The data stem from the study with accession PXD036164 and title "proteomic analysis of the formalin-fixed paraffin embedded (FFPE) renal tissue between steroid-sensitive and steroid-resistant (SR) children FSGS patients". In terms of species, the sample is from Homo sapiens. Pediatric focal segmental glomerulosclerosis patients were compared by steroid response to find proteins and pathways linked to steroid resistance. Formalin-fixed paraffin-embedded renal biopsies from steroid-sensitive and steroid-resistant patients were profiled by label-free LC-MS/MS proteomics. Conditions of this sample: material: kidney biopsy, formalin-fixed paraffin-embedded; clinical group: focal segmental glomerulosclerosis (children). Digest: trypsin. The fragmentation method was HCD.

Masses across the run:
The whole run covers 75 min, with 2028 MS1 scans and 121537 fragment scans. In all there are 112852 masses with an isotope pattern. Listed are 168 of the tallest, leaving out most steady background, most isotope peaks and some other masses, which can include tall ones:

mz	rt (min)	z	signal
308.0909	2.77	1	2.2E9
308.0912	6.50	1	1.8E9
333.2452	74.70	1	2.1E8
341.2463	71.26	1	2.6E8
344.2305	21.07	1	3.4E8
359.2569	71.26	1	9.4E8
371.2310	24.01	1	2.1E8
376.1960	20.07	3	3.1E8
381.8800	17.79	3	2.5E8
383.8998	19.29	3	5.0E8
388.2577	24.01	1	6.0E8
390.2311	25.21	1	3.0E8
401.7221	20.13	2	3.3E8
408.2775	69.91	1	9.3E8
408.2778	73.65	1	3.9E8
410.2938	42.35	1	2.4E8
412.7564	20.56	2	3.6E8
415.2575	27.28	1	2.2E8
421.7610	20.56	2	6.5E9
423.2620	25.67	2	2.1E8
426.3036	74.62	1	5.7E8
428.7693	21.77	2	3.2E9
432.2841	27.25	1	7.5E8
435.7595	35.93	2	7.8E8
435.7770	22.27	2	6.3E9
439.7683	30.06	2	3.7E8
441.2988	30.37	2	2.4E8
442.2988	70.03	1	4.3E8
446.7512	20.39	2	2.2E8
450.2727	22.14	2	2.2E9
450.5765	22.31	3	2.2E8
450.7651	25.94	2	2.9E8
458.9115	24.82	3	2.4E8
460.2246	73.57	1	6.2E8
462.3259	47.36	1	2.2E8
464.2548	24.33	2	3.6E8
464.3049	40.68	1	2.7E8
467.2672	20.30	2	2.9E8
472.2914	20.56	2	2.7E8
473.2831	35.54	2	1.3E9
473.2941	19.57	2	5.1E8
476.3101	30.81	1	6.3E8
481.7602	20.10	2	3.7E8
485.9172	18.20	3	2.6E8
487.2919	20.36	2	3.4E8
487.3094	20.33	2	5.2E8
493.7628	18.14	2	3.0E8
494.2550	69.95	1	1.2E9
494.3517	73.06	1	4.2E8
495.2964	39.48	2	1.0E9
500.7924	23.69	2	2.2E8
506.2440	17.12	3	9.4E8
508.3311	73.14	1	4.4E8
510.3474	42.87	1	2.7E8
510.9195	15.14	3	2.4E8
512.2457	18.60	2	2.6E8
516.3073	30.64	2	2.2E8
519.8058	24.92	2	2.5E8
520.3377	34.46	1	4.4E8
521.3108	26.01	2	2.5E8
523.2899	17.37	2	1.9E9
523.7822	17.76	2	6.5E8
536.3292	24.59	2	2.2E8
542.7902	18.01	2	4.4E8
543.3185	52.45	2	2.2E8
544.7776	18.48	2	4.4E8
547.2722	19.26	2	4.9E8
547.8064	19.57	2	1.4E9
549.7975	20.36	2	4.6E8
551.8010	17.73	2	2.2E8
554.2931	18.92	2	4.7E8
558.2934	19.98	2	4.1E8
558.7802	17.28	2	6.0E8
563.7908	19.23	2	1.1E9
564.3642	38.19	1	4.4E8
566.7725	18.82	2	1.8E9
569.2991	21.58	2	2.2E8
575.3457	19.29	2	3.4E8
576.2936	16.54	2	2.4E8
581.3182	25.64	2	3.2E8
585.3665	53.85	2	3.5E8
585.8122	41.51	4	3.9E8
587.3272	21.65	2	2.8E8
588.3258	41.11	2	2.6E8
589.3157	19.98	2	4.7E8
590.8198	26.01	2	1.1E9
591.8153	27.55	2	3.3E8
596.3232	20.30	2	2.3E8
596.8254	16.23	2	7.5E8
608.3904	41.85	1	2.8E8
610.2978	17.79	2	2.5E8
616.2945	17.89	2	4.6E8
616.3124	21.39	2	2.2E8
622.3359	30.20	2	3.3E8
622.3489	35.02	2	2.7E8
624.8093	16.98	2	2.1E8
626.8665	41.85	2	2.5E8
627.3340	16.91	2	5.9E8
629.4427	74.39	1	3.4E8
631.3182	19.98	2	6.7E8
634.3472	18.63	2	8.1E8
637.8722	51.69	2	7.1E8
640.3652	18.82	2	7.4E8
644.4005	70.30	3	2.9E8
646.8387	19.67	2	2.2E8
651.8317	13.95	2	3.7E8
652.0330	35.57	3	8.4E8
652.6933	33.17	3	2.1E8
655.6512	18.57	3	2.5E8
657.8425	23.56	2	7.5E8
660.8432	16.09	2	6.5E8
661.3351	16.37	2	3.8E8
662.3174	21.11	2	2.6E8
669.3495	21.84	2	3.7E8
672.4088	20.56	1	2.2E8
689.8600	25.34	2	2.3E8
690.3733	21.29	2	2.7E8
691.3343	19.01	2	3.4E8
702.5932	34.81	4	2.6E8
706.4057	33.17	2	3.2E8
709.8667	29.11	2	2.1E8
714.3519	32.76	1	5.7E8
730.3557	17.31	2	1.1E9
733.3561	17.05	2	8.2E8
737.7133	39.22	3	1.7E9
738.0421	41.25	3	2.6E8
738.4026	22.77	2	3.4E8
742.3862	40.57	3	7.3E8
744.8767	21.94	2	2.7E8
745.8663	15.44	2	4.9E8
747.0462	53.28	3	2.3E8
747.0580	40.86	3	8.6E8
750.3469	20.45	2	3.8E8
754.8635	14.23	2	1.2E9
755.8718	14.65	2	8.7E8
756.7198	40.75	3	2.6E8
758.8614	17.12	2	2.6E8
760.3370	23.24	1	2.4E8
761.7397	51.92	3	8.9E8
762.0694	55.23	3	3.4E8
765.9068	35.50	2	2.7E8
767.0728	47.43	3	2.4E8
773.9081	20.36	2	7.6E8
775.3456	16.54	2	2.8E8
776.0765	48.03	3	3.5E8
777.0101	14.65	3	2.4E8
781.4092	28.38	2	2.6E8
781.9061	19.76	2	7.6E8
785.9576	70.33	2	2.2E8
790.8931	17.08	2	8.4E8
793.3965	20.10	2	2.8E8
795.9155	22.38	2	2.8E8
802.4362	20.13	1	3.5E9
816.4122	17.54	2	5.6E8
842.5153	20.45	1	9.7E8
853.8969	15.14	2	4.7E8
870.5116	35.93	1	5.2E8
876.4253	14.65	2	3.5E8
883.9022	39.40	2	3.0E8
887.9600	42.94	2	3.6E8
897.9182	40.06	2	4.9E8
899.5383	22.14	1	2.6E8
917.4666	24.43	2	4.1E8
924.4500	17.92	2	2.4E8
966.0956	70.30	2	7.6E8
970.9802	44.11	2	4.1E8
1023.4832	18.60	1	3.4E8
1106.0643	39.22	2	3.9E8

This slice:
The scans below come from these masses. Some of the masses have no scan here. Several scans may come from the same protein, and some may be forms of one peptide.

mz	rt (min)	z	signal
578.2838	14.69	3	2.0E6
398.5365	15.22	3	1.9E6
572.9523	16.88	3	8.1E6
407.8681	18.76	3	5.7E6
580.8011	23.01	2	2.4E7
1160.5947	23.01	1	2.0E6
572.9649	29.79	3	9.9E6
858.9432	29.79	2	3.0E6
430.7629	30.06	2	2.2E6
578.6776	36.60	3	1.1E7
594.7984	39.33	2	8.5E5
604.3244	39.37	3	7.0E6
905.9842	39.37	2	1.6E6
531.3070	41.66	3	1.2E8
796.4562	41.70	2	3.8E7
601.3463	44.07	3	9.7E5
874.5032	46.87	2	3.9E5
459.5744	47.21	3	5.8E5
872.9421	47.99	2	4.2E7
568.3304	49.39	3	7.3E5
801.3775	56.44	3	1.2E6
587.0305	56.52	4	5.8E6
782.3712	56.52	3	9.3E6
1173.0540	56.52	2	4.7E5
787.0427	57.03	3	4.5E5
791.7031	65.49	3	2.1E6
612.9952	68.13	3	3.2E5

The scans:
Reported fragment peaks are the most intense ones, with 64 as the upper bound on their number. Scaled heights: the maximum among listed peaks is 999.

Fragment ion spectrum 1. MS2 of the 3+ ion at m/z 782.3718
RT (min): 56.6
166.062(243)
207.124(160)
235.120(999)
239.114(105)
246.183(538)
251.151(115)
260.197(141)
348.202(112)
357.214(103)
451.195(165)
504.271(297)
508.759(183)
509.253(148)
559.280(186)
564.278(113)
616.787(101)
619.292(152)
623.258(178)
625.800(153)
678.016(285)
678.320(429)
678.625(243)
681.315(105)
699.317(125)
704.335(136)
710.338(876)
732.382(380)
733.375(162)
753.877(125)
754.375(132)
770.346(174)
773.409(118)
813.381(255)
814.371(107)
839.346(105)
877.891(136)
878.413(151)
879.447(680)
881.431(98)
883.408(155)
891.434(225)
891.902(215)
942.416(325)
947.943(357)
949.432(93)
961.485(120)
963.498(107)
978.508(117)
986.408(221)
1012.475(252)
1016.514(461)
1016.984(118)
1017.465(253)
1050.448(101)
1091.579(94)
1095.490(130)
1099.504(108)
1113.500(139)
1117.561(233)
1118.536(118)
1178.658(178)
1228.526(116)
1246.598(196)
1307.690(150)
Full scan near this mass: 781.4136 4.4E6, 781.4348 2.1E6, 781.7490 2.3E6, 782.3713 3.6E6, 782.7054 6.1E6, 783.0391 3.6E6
Likeliest peptide: TDPHLC(+57.02)DFLETHFLDEEVK
Confidence in the match: 99%
Assignments:
246.183  y2
348.202  int PHL
357.214  y3-18
451.195  b4
504.271  y4
508.759  y8^2+
559.280  y9^2+
564.278  b5
619.292  y5
623.258  int PHLC(+57.02)D
710.338  y17^3+
732.382  y6
753.877  y12^2+
754.375  y12^2+ isotope
839.346  b7
879.447  y7
947.943  y15^2+
986.408  b8
1016.514  y8
1050.448  b17^2+
1099.504  b9
1113.500  y18-18^2+
1117.561  y9
1228.526  b10
1246.598  y10

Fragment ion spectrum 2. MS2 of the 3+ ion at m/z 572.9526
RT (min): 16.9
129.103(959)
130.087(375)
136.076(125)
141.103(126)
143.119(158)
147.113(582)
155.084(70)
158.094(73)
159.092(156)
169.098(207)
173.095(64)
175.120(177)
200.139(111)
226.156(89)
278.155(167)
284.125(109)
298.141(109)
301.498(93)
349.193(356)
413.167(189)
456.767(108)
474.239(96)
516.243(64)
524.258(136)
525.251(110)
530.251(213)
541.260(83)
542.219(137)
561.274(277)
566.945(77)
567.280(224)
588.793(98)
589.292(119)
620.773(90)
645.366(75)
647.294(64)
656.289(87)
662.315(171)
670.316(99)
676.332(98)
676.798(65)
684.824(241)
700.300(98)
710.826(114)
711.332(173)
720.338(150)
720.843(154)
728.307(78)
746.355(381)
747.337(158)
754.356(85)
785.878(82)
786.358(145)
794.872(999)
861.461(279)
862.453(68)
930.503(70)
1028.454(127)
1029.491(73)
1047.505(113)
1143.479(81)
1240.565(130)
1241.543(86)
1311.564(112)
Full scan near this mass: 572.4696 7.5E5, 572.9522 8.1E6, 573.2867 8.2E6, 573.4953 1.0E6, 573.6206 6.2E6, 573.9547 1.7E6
Likeliest peptide: KPAEDEWGK(+14.02)TPDAMK
Confidence in the match: 85%
Could also be: another sequence or form (15%)
Assignments:
129.103  y1-18
130.087  y1-17
141.103  int PA-28
147.113  y1
159.092  imm. W
169.098  int PA
200.139  int GK(+14.02)
226.156  b2
278.155  y2
284.125  int PDA
298.141  int PAE
349.193  y3
413.167  int PAED
524.258  y9^2+
530.251  y14^3+
541.260  b5
561.274  y5
566.945  precursor-18^3+
567.280  precursor-17^3+
588.793  y10^2+
589.292  y10^2+ isotope
662.315  y6
670.316  b6
684.824  b12^2+
710.826  y12^2+
711.332  b13-18^2+
720.338  b13^2+
720.843  b13^2+ isotope
746.355  y13^2+
785.878  b14^2+
786.358  y14-17^2+
794.872  y14^2+
861.461  y8

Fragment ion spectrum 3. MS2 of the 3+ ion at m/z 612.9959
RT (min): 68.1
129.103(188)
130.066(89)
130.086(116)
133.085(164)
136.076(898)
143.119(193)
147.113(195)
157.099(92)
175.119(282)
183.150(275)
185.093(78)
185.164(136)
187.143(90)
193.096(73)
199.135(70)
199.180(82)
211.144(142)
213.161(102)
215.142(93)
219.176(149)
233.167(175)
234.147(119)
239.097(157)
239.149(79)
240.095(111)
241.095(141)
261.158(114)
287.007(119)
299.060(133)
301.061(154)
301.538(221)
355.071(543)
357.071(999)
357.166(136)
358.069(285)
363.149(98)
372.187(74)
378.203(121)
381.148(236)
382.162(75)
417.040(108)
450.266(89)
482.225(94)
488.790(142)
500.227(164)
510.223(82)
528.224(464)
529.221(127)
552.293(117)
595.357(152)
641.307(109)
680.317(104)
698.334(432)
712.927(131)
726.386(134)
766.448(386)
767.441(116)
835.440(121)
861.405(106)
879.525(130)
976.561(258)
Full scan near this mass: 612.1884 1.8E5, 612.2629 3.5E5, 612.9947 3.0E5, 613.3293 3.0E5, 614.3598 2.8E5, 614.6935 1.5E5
Likeliest peptide: (+27.99)-HSQFIGYPITLYLEK
Confidence in the match: 65%
Could also be: (+27.99)-HSQFLGYPITLYLEK (25%); another sequence or form (10%)
Assignments for the first candidate:
129.103  y1-18
130.066  y2-17^2+
130.086  y1-17
136.076  imm. Y
147.113  y1
378.203  int TLY
381.148  b3
488.790  y8^2+
500.227  a4
528.224  b4
552.293  y4
641.307  b5
680.317  b6-18
698.334  b6
766.448  y6
861.405  b7
879.525  y7
976.561  y8

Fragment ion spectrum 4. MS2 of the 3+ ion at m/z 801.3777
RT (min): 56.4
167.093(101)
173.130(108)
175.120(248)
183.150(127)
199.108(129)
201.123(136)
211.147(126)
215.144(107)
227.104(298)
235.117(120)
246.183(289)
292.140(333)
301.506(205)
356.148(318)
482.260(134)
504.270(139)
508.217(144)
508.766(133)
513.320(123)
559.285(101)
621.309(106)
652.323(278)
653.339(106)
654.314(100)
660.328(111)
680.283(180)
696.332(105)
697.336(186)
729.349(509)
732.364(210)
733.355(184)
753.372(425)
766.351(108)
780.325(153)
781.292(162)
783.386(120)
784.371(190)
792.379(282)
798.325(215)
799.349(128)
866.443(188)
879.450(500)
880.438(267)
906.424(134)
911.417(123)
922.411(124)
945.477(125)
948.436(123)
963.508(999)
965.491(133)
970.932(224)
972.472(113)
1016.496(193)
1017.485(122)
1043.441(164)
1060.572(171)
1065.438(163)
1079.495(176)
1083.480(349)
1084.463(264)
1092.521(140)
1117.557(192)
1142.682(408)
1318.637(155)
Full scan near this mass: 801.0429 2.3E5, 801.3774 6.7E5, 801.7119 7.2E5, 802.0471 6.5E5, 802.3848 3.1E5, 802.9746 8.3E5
Likeliest peptide: TDPH(+57.02)LC(+57.02)DFLETHFLDEEVK
Confidence in the match: 35%
Could also be: (+57.02)-TDPHLC(+57.02)DFLETHFLDEEVK (30%); TD(+57.02)PHLC(+57.02)DFLETHFLDEEVK (5%); another sequence or form (30%)
Assignments for the first candidate:
246.183  y2
504.270  y4
508.217  b4
508.766  y8^2+
559.285  y9^2+
621.309  b5
729.349  y17^3+
732.364  y6
879.450  y7
1016.496  y8
1043.441  b8
1117.557  y9

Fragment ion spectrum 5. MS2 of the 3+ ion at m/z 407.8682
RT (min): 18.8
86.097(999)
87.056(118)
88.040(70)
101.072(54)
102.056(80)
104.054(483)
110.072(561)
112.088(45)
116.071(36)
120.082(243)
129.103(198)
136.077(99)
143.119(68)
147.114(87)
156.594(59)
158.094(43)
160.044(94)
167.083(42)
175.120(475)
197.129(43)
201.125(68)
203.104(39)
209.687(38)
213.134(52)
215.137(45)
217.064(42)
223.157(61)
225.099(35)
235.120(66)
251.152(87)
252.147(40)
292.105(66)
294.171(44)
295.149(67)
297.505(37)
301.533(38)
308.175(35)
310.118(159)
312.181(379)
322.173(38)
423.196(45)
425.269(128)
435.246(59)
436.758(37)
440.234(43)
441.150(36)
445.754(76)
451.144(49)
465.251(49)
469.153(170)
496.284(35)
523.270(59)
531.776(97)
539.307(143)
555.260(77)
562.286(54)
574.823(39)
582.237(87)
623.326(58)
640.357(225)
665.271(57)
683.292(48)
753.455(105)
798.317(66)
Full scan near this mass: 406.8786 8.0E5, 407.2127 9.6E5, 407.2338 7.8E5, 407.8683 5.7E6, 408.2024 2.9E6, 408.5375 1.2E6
Likeliest peptide: (+27.99)-MGDHLTNLHR
Confidence in the match: 90%
Assignments:
86.097  imm. L/I
87.056  imm. N
88.040  imm. D
104.054  imm. M
110.072  imm. H
112.088  imm. R-17
156.594  y2^2+
158.094  y1-17
160.044  b1
175.120  y1
213.134  y3^2+
217.064  b2
223.157  int HL-28
251.152  int HL
294.171  y2-18
295.149  y2-17
297.505  y7^3+
310.118  int GDH
312.181  y2
425.269  y3
445.754  y7^2+
451.144  b4-18
469.153  b4
523.270  y9-17^2+
531.776  y9^2+
539.307  y4
582.237  b5
623.326  y5-17
640.357  y5
665.271  b6-18
683.292  b6

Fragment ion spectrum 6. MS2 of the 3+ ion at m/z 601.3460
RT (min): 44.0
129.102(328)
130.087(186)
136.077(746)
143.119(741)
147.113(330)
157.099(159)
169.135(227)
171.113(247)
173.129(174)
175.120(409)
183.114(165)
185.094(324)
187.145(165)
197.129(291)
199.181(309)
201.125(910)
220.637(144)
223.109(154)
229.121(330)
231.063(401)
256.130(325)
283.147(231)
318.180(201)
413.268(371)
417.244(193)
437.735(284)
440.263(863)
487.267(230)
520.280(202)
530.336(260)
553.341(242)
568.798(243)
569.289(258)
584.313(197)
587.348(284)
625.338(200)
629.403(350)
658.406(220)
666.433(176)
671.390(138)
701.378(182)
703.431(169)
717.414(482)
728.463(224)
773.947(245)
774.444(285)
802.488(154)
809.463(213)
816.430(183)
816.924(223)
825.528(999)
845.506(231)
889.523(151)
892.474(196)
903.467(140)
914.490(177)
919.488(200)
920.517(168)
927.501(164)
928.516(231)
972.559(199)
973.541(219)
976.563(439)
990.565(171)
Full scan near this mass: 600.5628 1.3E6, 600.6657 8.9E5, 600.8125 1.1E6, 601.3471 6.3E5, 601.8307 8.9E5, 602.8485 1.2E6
Likeliest peptide: (+27.99)-GVALHRPDVYLLPPAR
Confidence in the match: 70%
Could also be: another sequence or form (30%)
Assignments:
136.077  imm. Y
157.099  a2
175.120  y1
185.094  b2
220.637  y4^2+
256.130  b3
437.735  b8^2+
440.263  y4
487.267  b9^2+
553.341  y5
568.798  b10^2+
625.338  b11^2+
666.433  y6
717.414  y12^2+
773.947  y13^2+
774.444  y13^2+ isotope
809.463  y14^2+

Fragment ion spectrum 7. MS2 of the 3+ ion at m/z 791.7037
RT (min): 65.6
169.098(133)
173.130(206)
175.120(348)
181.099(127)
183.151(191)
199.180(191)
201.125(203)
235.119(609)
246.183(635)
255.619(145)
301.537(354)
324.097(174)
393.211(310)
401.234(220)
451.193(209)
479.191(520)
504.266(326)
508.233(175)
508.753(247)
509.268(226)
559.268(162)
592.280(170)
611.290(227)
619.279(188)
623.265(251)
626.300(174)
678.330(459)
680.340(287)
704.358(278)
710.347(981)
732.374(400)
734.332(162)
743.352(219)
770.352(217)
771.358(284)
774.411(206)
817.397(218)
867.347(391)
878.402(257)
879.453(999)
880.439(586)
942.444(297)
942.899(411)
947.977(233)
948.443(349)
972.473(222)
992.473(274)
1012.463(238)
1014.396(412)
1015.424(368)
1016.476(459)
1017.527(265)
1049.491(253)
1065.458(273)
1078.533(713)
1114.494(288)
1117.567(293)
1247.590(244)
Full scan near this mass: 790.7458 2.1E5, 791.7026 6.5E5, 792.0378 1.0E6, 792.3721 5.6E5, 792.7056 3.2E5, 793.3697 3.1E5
Against scan 1, the neutral mass is about 28.00 Da heavier. The peaks in common include that scan's y2, y4, y6, y7, y8^2+ and y9. Moved by the same mass: that scan's b4 to 479.191, b5 to 592.280, b7 to 867.347, b8 to 1014.396.
Likeliest peptide: (+27.99)-TDPHLC(+57.02)DFLETHFLDEEVK
Confidence in the match: 75%
Could also be: another sequence or form (25%)
Assignments:
246.183  y2
451.193  a4
479.191  b4
504.266  y4
508.233  int PHLC(+57.02)
508.753  y8^2+
592.280  b5
623.265  int PHLC(+57.02)D
680.340  y11^2+
732.374  y6
867.347  b7
879.453  y7
1014.396  b8
1016.476  y16^2+
1117.567  y9

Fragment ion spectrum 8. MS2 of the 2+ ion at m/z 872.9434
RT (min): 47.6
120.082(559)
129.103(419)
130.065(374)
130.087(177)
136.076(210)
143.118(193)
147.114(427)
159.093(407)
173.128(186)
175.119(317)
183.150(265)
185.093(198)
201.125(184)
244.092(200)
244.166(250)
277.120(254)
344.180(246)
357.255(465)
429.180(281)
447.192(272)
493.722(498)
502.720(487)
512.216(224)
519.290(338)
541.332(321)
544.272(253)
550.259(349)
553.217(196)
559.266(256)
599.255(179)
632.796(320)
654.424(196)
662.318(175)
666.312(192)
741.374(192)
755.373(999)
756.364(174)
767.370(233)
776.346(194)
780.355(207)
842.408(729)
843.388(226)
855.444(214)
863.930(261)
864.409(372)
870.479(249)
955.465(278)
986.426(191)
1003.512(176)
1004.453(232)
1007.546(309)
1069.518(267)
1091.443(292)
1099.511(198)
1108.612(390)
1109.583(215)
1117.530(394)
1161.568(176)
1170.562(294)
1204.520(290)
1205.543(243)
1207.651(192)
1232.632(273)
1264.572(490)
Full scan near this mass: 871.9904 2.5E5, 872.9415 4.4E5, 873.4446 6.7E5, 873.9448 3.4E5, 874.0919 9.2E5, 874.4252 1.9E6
Likeliest peptide: (+27.99)-FTC(+57.02)TVTHTDLPSPLK
Confidence in the match: 80%
Could also be: FT(+27.99)C(+57.02)TVTHTDLPSPLK (5%); another sequence or form (15%)
Assignments for the first candidate:
120.082  imm. F
129.103  y1-18
130.087  y1-17
147.114  y1
277.120  b2
357.255  y3
429.180  b7-18^2+
541.332  y5
654.424  y6
863.930  precursor-18^2+
864.409  precursor-17^2+
870.479  y8
1007.546  y9
1091.443  b9
1108.612  y10
1204.520  b10
1207.651  y11

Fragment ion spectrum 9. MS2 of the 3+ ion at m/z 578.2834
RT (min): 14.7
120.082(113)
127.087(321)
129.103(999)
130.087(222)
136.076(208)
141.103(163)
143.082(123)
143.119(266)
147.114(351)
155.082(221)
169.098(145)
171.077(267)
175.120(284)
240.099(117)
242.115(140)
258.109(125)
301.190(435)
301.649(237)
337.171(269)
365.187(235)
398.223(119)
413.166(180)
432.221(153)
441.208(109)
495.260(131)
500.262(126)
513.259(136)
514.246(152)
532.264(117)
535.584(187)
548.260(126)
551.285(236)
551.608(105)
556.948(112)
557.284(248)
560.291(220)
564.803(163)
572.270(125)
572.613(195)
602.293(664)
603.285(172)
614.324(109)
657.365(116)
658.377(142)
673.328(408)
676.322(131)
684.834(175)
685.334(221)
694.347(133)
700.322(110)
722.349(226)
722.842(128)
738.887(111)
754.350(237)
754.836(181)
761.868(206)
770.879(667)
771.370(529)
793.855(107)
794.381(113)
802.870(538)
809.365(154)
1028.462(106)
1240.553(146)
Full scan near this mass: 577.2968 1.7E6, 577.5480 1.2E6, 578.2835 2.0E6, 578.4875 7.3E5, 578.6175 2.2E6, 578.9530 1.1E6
Likeliest peptide: no confident match

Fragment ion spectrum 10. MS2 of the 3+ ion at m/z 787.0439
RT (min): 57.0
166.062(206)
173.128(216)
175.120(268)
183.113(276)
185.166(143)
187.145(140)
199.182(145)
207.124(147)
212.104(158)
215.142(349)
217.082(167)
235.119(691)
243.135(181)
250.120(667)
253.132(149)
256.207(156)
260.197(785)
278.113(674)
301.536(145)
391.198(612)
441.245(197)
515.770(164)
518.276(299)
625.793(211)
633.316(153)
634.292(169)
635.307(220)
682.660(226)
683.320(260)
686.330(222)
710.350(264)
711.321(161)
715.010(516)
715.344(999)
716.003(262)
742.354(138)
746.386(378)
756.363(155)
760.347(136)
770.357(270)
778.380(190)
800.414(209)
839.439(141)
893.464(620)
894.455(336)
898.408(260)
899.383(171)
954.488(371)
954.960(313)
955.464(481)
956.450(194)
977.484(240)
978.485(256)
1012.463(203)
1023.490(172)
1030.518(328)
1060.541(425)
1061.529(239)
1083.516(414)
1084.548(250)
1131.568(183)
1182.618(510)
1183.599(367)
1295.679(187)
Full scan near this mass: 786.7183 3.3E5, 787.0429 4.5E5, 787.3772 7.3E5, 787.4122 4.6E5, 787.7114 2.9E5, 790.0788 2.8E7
Against scan 1, the neutral mass is about 14.02 Da heavier. Shifted by that mass: scan 1's y2 to 260.197, y4 to 518.276, y5 to 633.316, y6 to 746.386, y7 to 893.464.
Likeliest peptide: TDPHLC(+57.02)DFLETHFLDEEVK(+14.02)
Confidence in the match: 70%
Could also be: TDPHLC(+57.02)DFLETHFLDE(+14.02)EVK (5%); TDPHLC(+57.02)DFLETHFLDEE(+14.02)VK (5%); another sequence or form (20%)
Assignments for the first candidate:
217.082  b2
260.197  y2
515.770  y8^2+
518.276  y4
633.316  y5
682.660  y16^3+
715.010  y17^3+
715.344  y17^3+ isotope
746.386  y6
893.464  y7
898.408  y14^2+
954.960  y15^2+
955.464  y15^2+ isotope
1023.490  y16^2+
1030.518  y8
1131.568  y9

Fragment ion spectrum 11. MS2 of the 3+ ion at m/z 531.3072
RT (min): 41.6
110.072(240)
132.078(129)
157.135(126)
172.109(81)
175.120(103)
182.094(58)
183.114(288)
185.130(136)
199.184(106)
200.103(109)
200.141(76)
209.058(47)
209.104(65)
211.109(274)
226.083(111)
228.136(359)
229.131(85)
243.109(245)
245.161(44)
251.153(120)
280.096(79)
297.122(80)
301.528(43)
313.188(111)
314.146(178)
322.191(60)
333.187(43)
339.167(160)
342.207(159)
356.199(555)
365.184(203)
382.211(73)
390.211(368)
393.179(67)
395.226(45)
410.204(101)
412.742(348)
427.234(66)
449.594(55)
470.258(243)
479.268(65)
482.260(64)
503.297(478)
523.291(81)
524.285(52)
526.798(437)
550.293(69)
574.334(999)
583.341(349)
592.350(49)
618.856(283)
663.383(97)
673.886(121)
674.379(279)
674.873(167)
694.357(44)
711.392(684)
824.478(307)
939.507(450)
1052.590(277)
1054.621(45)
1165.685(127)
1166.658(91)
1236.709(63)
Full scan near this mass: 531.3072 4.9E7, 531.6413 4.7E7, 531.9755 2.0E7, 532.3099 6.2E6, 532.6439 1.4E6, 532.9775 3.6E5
Likeliest peptide: LNQALLDLHALGSAR
Confidence in the match: 99%
Assignments:
110.072  imm. H
157.135  int AL-28
172.109  int QA-28
175.120  y1
185.130  int AL
200.103  int QA
200.141  a2
209.104  int HA
211.109  b2-17
228.136  b2
229.131  y2-17
243.109  int NQ
251.153  int LH
313.188  int QAL
314.146  int NQA
322.191  int LHA
333.187  y3
339.167  b3-17
342.207  int LLD
356.199  b3
390.211  y4
410.204  b4-17
412.742  y8^2+
427.234  b4
470.258  y9^2+
503.297  y5
523.291  b5-17
526.798  y10^2+
574.334  y6
583.341  y11^2+
618.856  y12^2+
673.886  b13^2+
674.379  y13-17^2+
694.357  y7-17
711.392  y7
824.478  y8
939.507  y9
1052.590  y10
1165.685  y11
1236.709  y12

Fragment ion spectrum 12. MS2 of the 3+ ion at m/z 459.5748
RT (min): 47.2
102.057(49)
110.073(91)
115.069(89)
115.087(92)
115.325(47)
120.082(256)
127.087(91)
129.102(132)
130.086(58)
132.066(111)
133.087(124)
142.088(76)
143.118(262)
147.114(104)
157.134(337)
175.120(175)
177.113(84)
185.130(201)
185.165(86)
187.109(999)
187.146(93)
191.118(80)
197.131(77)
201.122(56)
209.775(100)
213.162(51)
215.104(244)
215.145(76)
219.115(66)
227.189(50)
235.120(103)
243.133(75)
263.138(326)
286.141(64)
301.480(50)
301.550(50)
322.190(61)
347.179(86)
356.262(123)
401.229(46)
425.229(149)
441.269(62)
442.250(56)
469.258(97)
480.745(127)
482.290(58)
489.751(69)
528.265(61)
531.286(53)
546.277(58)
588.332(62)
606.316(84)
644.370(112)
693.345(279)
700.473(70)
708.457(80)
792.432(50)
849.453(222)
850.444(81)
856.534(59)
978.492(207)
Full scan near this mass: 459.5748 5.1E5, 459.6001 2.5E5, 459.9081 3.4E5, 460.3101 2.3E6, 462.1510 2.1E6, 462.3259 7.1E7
Likeliest peptide: DVALEGVSHFFR
Confidence in the match: 99%
Assignments:
102.057  imm. E
110.073  imm. H
120.082  imm. F
157.134  int AL-28
175.120  y1
185.130  int AL
187.109  a2
215.104  b2
243.133  int LE
286.141  b3
322.190  y2
347.179  y5^2+
425.229  y7^2+
469.258  y3
480.745  y8-18^2+
489.751  y8^2+
528.265  b5
546.277  y9^2+
606.316  y4
693.345  y5
792.432  y6
849.453  y7
978.492  y8

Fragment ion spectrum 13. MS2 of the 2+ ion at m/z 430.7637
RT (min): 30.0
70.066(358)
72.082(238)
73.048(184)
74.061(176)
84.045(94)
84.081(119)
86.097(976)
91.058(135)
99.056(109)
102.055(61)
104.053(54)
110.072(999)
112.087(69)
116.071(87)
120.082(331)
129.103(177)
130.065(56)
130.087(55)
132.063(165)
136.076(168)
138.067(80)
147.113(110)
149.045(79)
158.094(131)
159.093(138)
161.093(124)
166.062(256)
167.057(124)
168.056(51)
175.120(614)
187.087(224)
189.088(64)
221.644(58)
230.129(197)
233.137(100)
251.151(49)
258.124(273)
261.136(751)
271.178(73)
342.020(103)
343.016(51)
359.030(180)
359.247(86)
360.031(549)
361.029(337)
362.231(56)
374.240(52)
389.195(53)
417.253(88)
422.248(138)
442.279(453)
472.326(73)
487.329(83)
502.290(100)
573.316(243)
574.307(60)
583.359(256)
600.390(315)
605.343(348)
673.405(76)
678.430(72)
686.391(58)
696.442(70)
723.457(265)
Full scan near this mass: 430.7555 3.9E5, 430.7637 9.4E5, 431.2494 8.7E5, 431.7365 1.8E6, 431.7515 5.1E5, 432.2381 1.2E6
Likeliest peptide: HLPPQLR
Confidence in the match: 95%
Assignments:
70.066  imm. P
84.045  imm. Q-17
86.097  imm. L/I
110.072  imm. H
112.087  imm. R-17
158.094  y1-17
175.120  y1
233.137  b2-18
251.151  b2
271.178  y2-17
362.231  y6^2+
422.248  precursor-17^2+
573.316  b5
723.457  y6

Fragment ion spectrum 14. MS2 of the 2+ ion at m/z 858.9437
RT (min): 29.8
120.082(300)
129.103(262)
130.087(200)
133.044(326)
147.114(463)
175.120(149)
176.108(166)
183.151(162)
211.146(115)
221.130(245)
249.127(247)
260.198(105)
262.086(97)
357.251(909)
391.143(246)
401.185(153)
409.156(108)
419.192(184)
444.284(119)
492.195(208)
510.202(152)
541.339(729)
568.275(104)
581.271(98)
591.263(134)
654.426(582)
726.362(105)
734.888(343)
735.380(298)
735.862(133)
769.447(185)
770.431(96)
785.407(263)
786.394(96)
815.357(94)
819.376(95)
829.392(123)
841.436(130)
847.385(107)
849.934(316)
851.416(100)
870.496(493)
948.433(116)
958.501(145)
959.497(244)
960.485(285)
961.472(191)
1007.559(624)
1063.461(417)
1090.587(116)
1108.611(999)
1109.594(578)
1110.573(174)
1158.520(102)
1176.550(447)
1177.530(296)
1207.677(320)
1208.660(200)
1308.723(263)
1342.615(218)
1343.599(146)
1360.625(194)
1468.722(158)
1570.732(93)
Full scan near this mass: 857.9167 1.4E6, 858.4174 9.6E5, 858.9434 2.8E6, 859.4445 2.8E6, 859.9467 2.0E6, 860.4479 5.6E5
Likeliest peptide: FTC(+57.02)TVTHTDLPSPLK
Confidence in the match: 99%
Assignments:
120.082  imm. F
129.103  y1-18
130.087  y1-17
133.044  imm. C(cam)
147.114  y1
183.151  int LP-28
211.146  int LP
221.130  a2
249.127  b2
260.198  y2
262.086  int TC(+57.02)
357.251  y3
391.143  b3-18
409.156  b3
444.284  y4
492.195  b4-18
510.202  b4
541.339  y5
591.263  b5-18
654.426  y6
726.362  y13-17^2+
734.888  y13^2+
769.447  y7
785.407  y14^2+
847.385  b7
849.934  precursor-18^2+
870.496  y8
948.433  b8
1007.559  y9
1063.461  b9
1090.587  y10-18
1108.611  y10
1158.520  b10-18
1176.550  b10
1207.677  y11
1308.723  y12
1342.615  b12-18
1360.625  b12

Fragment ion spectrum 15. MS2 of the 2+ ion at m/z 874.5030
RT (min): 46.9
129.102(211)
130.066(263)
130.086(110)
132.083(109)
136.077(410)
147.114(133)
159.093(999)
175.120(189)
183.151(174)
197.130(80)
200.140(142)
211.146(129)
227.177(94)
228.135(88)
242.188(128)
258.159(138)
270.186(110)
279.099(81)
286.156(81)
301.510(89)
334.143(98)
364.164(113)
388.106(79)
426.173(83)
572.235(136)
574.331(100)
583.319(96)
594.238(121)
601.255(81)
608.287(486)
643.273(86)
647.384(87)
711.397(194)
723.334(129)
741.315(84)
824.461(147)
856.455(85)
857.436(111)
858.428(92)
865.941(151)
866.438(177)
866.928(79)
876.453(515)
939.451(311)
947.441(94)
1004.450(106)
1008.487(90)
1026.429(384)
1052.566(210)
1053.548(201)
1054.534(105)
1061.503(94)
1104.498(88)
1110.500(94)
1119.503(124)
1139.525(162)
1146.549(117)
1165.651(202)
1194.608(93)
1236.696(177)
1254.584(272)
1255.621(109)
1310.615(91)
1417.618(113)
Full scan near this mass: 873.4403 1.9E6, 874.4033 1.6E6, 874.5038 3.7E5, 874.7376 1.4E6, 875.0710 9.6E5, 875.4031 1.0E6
Likeliest peptide: K(+27.99)LNQALLDLHALGSAR
Confidence in the match: 50%
Could also be: another sequence or form (50%)
Assignments:
129.102  a1
175.120  y1
242.188  a2
270.186  b2
574.331  y6
583.319  b5
711.397  y7
824.461  y8
1052.566  y10
1165.651  y11
1236.696  y12

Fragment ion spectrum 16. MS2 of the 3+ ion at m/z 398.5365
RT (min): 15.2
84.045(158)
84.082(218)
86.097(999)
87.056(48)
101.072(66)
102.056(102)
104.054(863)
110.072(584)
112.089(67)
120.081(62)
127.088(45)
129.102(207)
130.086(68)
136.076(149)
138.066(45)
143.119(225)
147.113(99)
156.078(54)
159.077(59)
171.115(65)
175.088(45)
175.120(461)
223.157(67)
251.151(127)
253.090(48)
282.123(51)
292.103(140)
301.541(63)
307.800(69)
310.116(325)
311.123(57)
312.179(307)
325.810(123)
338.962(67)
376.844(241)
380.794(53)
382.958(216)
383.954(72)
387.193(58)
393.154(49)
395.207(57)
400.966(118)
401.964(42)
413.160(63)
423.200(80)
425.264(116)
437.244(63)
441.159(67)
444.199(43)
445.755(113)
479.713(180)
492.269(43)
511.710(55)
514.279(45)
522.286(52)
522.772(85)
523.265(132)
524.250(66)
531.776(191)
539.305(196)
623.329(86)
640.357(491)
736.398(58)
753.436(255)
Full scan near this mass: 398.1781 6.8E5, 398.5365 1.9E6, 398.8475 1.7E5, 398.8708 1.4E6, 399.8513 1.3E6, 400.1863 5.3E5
Compared with scan 5, the neutral mass is about 28.00 Da lighter. Recurring here: that scan's y1, y2, y3, y4, y5, y7^2+ and y9^2+. Moved by the same mass: scan 5's b4 to 441.159.
Likeliest peptide: MGDHLTNLHR
Confidence in the match: 99%
Assignments:
86.097  imm. L/I
87.056  imm. N
104.054  imm. M
110.072  imm. H
112.089  imm. R-17
175.120  y1
223.157  int HL-28
251.151  int HL
310.116  int GDH
312.179  y2
413.160  a4
423.200  int GDHL
425.264  y3
437.244  y7-17^2+
441.159  b4
445.755  y7^2+
522.286  y4-17
522.772  y9-18^2+
523.265  y9-17^2+
531.776  y9^2+
539.305  y4
623.329  y5-17
640.357  y5
736.398  y6-17
753.436  y6

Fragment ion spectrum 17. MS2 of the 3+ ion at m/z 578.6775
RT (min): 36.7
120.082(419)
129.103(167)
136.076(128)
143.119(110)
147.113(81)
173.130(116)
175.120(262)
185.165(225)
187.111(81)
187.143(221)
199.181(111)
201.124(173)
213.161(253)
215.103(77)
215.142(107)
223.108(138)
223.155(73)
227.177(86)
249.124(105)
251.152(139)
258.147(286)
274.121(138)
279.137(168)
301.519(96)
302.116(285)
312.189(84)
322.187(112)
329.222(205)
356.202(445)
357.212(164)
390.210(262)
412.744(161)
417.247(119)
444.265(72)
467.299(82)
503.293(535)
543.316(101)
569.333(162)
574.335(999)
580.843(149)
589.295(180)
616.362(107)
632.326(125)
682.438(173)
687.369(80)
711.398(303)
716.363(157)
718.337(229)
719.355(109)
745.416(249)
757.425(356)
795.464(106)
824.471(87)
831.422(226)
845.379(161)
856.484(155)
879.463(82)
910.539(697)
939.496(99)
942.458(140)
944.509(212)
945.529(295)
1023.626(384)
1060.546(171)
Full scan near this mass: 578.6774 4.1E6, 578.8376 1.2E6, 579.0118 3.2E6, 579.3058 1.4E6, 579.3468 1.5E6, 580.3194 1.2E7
Compared with scan 11, this peptide measures about 142.11 Da heavier. Shared peaks include scan 11's y1, y4, y5, y6, y7, y8, y8^2+ and y9. Moved by the same mass: that scan's b4 to 569.333 (b5 here).
Likeliest peptide: K(+14.02)LNQALLDLHALGSAR
Confidence in the match: 75%
Could also be: another sequence or form (25%)
Assignments:
175.120  y1
258.147  int LGS
322.187  int LHA
356.202  y7^2+
390.210  y4
412.744  y8^2+
503.293  y5
569.333  b5
574.335  y6
580.843  b10^2+
616.362  b11^2+
682.438  b6
711.398  y7
824.471  y8
910.539  b8
939.496  y9
1023.626  b9

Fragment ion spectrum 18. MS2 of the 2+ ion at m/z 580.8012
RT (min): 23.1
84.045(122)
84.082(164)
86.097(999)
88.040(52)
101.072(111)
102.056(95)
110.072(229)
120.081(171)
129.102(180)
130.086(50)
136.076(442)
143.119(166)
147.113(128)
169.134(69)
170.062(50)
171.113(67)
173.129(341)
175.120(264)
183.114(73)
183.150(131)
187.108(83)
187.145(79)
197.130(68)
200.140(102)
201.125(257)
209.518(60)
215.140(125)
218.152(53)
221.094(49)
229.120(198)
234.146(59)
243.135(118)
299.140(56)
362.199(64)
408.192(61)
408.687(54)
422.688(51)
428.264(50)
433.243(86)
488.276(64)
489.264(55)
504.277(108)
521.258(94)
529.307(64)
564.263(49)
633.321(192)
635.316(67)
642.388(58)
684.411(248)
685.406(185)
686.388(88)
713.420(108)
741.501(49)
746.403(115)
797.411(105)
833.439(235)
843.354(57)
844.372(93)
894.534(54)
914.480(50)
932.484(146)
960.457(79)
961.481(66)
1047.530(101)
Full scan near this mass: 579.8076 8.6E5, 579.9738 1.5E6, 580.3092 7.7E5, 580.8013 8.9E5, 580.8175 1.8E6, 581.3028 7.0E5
Likeliest peptide: SIYYITGESK
Confidence in the match: 99%
Assignments:
84.045  imm. E-18
84.082  imm. K-17
86.097  imm. L/I
102.056  imm. E
129.102  y1-18
130.086  y1-17
136.076  imm. Y
147.113  y1
173.129  a2
183.114  b2-18
201.125  b2
234.146  y2
521.258  y5
797.411  y7
960.457  y8

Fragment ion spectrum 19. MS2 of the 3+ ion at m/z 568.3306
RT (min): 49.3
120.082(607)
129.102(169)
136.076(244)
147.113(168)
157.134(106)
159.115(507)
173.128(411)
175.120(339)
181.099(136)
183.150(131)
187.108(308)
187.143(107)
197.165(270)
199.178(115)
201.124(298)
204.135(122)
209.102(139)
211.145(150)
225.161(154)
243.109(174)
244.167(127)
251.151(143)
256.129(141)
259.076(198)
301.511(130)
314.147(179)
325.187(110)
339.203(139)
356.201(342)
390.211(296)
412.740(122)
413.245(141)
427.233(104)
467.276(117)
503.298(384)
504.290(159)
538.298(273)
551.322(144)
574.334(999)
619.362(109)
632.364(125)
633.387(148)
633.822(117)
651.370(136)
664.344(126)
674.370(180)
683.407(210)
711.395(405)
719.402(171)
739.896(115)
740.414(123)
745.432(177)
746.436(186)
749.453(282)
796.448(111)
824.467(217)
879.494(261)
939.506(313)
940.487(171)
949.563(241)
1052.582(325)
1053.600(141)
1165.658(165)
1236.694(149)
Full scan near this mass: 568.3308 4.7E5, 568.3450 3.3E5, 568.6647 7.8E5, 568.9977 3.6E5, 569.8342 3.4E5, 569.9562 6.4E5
Likeliest peptide: not identified

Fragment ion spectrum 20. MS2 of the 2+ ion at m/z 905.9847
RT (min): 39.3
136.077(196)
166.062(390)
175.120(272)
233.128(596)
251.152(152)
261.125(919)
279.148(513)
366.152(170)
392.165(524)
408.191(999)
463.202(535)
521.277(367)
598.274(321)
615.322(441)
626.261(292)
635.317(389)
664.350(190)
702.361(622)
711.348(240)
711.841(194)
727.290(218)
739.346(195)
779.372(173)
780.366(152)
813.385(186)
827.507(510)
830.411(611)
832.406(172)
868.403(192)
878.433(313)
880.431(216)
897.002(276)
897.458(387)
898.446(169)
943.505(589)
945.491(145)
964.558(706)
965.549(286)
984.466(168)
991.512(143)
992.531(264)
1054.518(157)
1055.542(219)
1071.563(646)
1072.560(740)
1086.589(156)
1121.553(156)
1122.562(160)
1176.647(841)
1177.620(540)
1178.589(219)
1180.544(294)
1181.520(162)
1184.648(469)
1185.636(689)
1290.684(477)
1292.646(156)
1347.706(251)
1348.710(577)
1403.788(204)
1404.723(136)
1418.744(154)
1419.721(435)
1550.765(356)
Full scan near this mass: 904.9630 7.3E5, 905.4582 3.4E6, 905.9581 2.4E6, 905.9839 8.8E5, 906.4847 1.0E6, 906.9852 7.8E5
Likeliest peptide: (+27.99)-HLEINPDHPIVETLR
Confidence in the match: 90%
Assignments:
166.062  b1
175.120  y1
251.152  a2
279.148  b2
408.191  b3
521.277  b4
635.317  b5
827.507  y7
897.458  precursor-17^2+
964.558  y8
984.466  b8
1176.647  y10
1290.684  y11
1403.788  y12
1404.723  b12-18

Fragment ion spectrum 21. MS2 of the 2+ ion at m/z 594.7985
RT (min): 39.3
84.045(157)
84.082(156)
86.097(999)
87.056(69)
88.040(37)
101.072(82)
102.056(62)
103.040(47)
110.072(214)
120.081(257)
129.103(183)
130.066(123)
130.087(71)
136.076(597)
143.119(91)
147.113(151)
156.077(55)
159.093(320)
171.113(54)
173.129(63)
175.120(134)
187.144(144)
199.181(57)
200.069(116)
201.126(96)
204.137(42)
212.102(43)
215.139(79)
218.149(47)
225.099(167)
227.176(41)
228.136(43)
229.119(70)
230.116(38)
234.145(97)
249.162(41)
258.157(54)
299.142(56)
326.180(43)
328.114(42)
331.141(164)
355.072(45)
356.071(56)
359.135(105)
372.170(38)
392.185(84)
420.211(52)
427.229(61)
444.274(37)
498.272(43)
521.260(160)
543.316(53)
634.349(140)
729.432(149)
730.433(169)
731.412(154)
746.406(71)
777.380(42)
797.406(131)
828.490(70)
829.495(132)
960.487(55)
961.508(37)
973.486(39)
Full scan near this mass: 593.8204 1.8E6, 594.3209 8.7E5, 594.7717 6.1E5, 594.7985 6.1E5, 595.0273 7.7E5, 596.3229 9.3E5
Against scan 18, the neutral mass is about 27.99 Da heavier. Recurring here: scan 18's y1, y2, y5 and y7. Moved by the same mass: scan 18's b2 to 229.119.
Likeliest peptide: (+27.99)-SIYYITGESK
Confidence in the match: 80%
Could also be: another sequence or form (20%)
Assignments:
84.045  imm. E-18
84.082  imm. K-17
86.097  imm. L/I
88.040  a1
102.056  imm. E
129.103  y1-18
130.087  y1-17
136.076  imm. Y
147.113  y1
201.126  a2
229.119  b2
234.145  y2
392.185  b3
420.211  y4
521.260  y5
634.349  y6
797.406  y7

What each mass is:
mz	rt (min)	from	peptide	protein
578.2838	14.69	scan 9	no label	-
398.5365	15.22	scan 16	MGDHLTNLHR	FTL
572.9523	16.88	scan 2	KPAEDEWGK(+14.02)TPDAMK	FTL
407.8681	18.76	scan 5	(+27.99)-MGDHLTNLHR	FTL
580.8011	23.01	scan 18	SIYYITGESK	HSP90AB1 (or a close relative)
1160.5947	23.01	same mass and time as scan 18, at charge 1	SIYYITGESK	HSP90AB1 (or a close relative)
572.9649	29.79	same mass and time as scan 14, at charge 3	FTC(+57.02)TVTHTDLPSPLK	IGHM (or a close relative)
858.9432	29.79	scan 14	FTC(+57.02)TVTHTDLPSPLK	IGHM (or a close relative)
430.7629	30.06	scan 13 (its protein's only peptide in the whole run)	HLPPQLR	NCAPD2 (rests on one peptide)
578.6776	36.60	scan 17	K(+14.02)LNQALLDLHALGSAR (uncertain)	FTL, if the peptide is right
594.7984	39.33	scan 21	(+27.99)-SIYYITGESK (uncertain)	HSP90AB1 (or a close relative), if the peptide is right
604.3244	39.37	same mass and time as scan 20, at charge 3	(+27.99)-HLEINPDHPIVETLR	HSP90AB1
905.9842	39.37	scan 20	(+27.99)-HLEINPDHPIVETLR	HSP90AB1
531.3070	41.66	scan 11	LNQALLDLHALGSAR	FTL
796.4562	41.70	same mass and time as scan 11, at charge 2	LNQALLDLHALGSAR	FTL
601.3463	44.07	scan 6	(+27.99)-GVALHRPDVYLLPPAR (uncertain)	IGHM (or a close relative), if the peptide is right
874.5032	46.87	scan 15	K(+27.99)LNQALLDLHALGSAR (only a guess)	FTL, if the peptide is right
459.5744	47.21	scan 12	DVALEGVSHFFR	FTL
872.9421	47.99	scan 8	(+27.99)-FTC(+57.02)TVTHTDLPSPLK (site uncertain)	IGHM (or a close relative)
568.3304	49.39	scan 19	no label	-
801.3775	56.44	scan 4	TDPH(+57.02)LC(+57.02)DFLETHFLDEEVK (only a guess)	FTL, if the peptide is right
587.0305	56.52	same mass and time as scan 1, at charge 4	TDPHLC(+57.02)DFLETHFLDEEVK	FTL
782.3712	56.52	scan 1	TDPHLC(+57.02)DFLETHFLDEEVK	FTL
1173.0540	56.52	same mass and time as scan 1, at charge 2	TDPHLC(+57.02)DFLETHFLDEEVK	FTL
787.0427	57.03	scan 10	TDPHLC(+57.02)DFLETHFLDEEVK(+14.02) (site uncertain)	FTL
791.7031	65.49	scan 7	(+27.99)-TDPHLC(+57.02)DFLETHFLDEEVK (uncertain)	FTL, if the peptide is right
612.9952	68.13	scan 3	(+27.99)-HSQFIGYPITLYLEK (I or L uncertain)	HSP90AB1 (or a close relative)

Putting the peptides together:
- Scans 1, 2, 5, 10, 11, 12 and 16: 5 peptides of Ferritin light chain (FTL, P02792). These scans cover residues 42-53, 84-98, 107-140 and 145-154 of its 175 residues. Scans 4, 7, 15 and 17 may belong here too.
- Scans 3, 18 and 20: 3 peptides of Heat shock protein HSP 90-beta (HSP90AB1, P08238). These scans cover residues 205-219, 482-491 and 625-639 of its 724 residues. 2 of the peptides could also come from a close relative. Scan 21 may belong here too.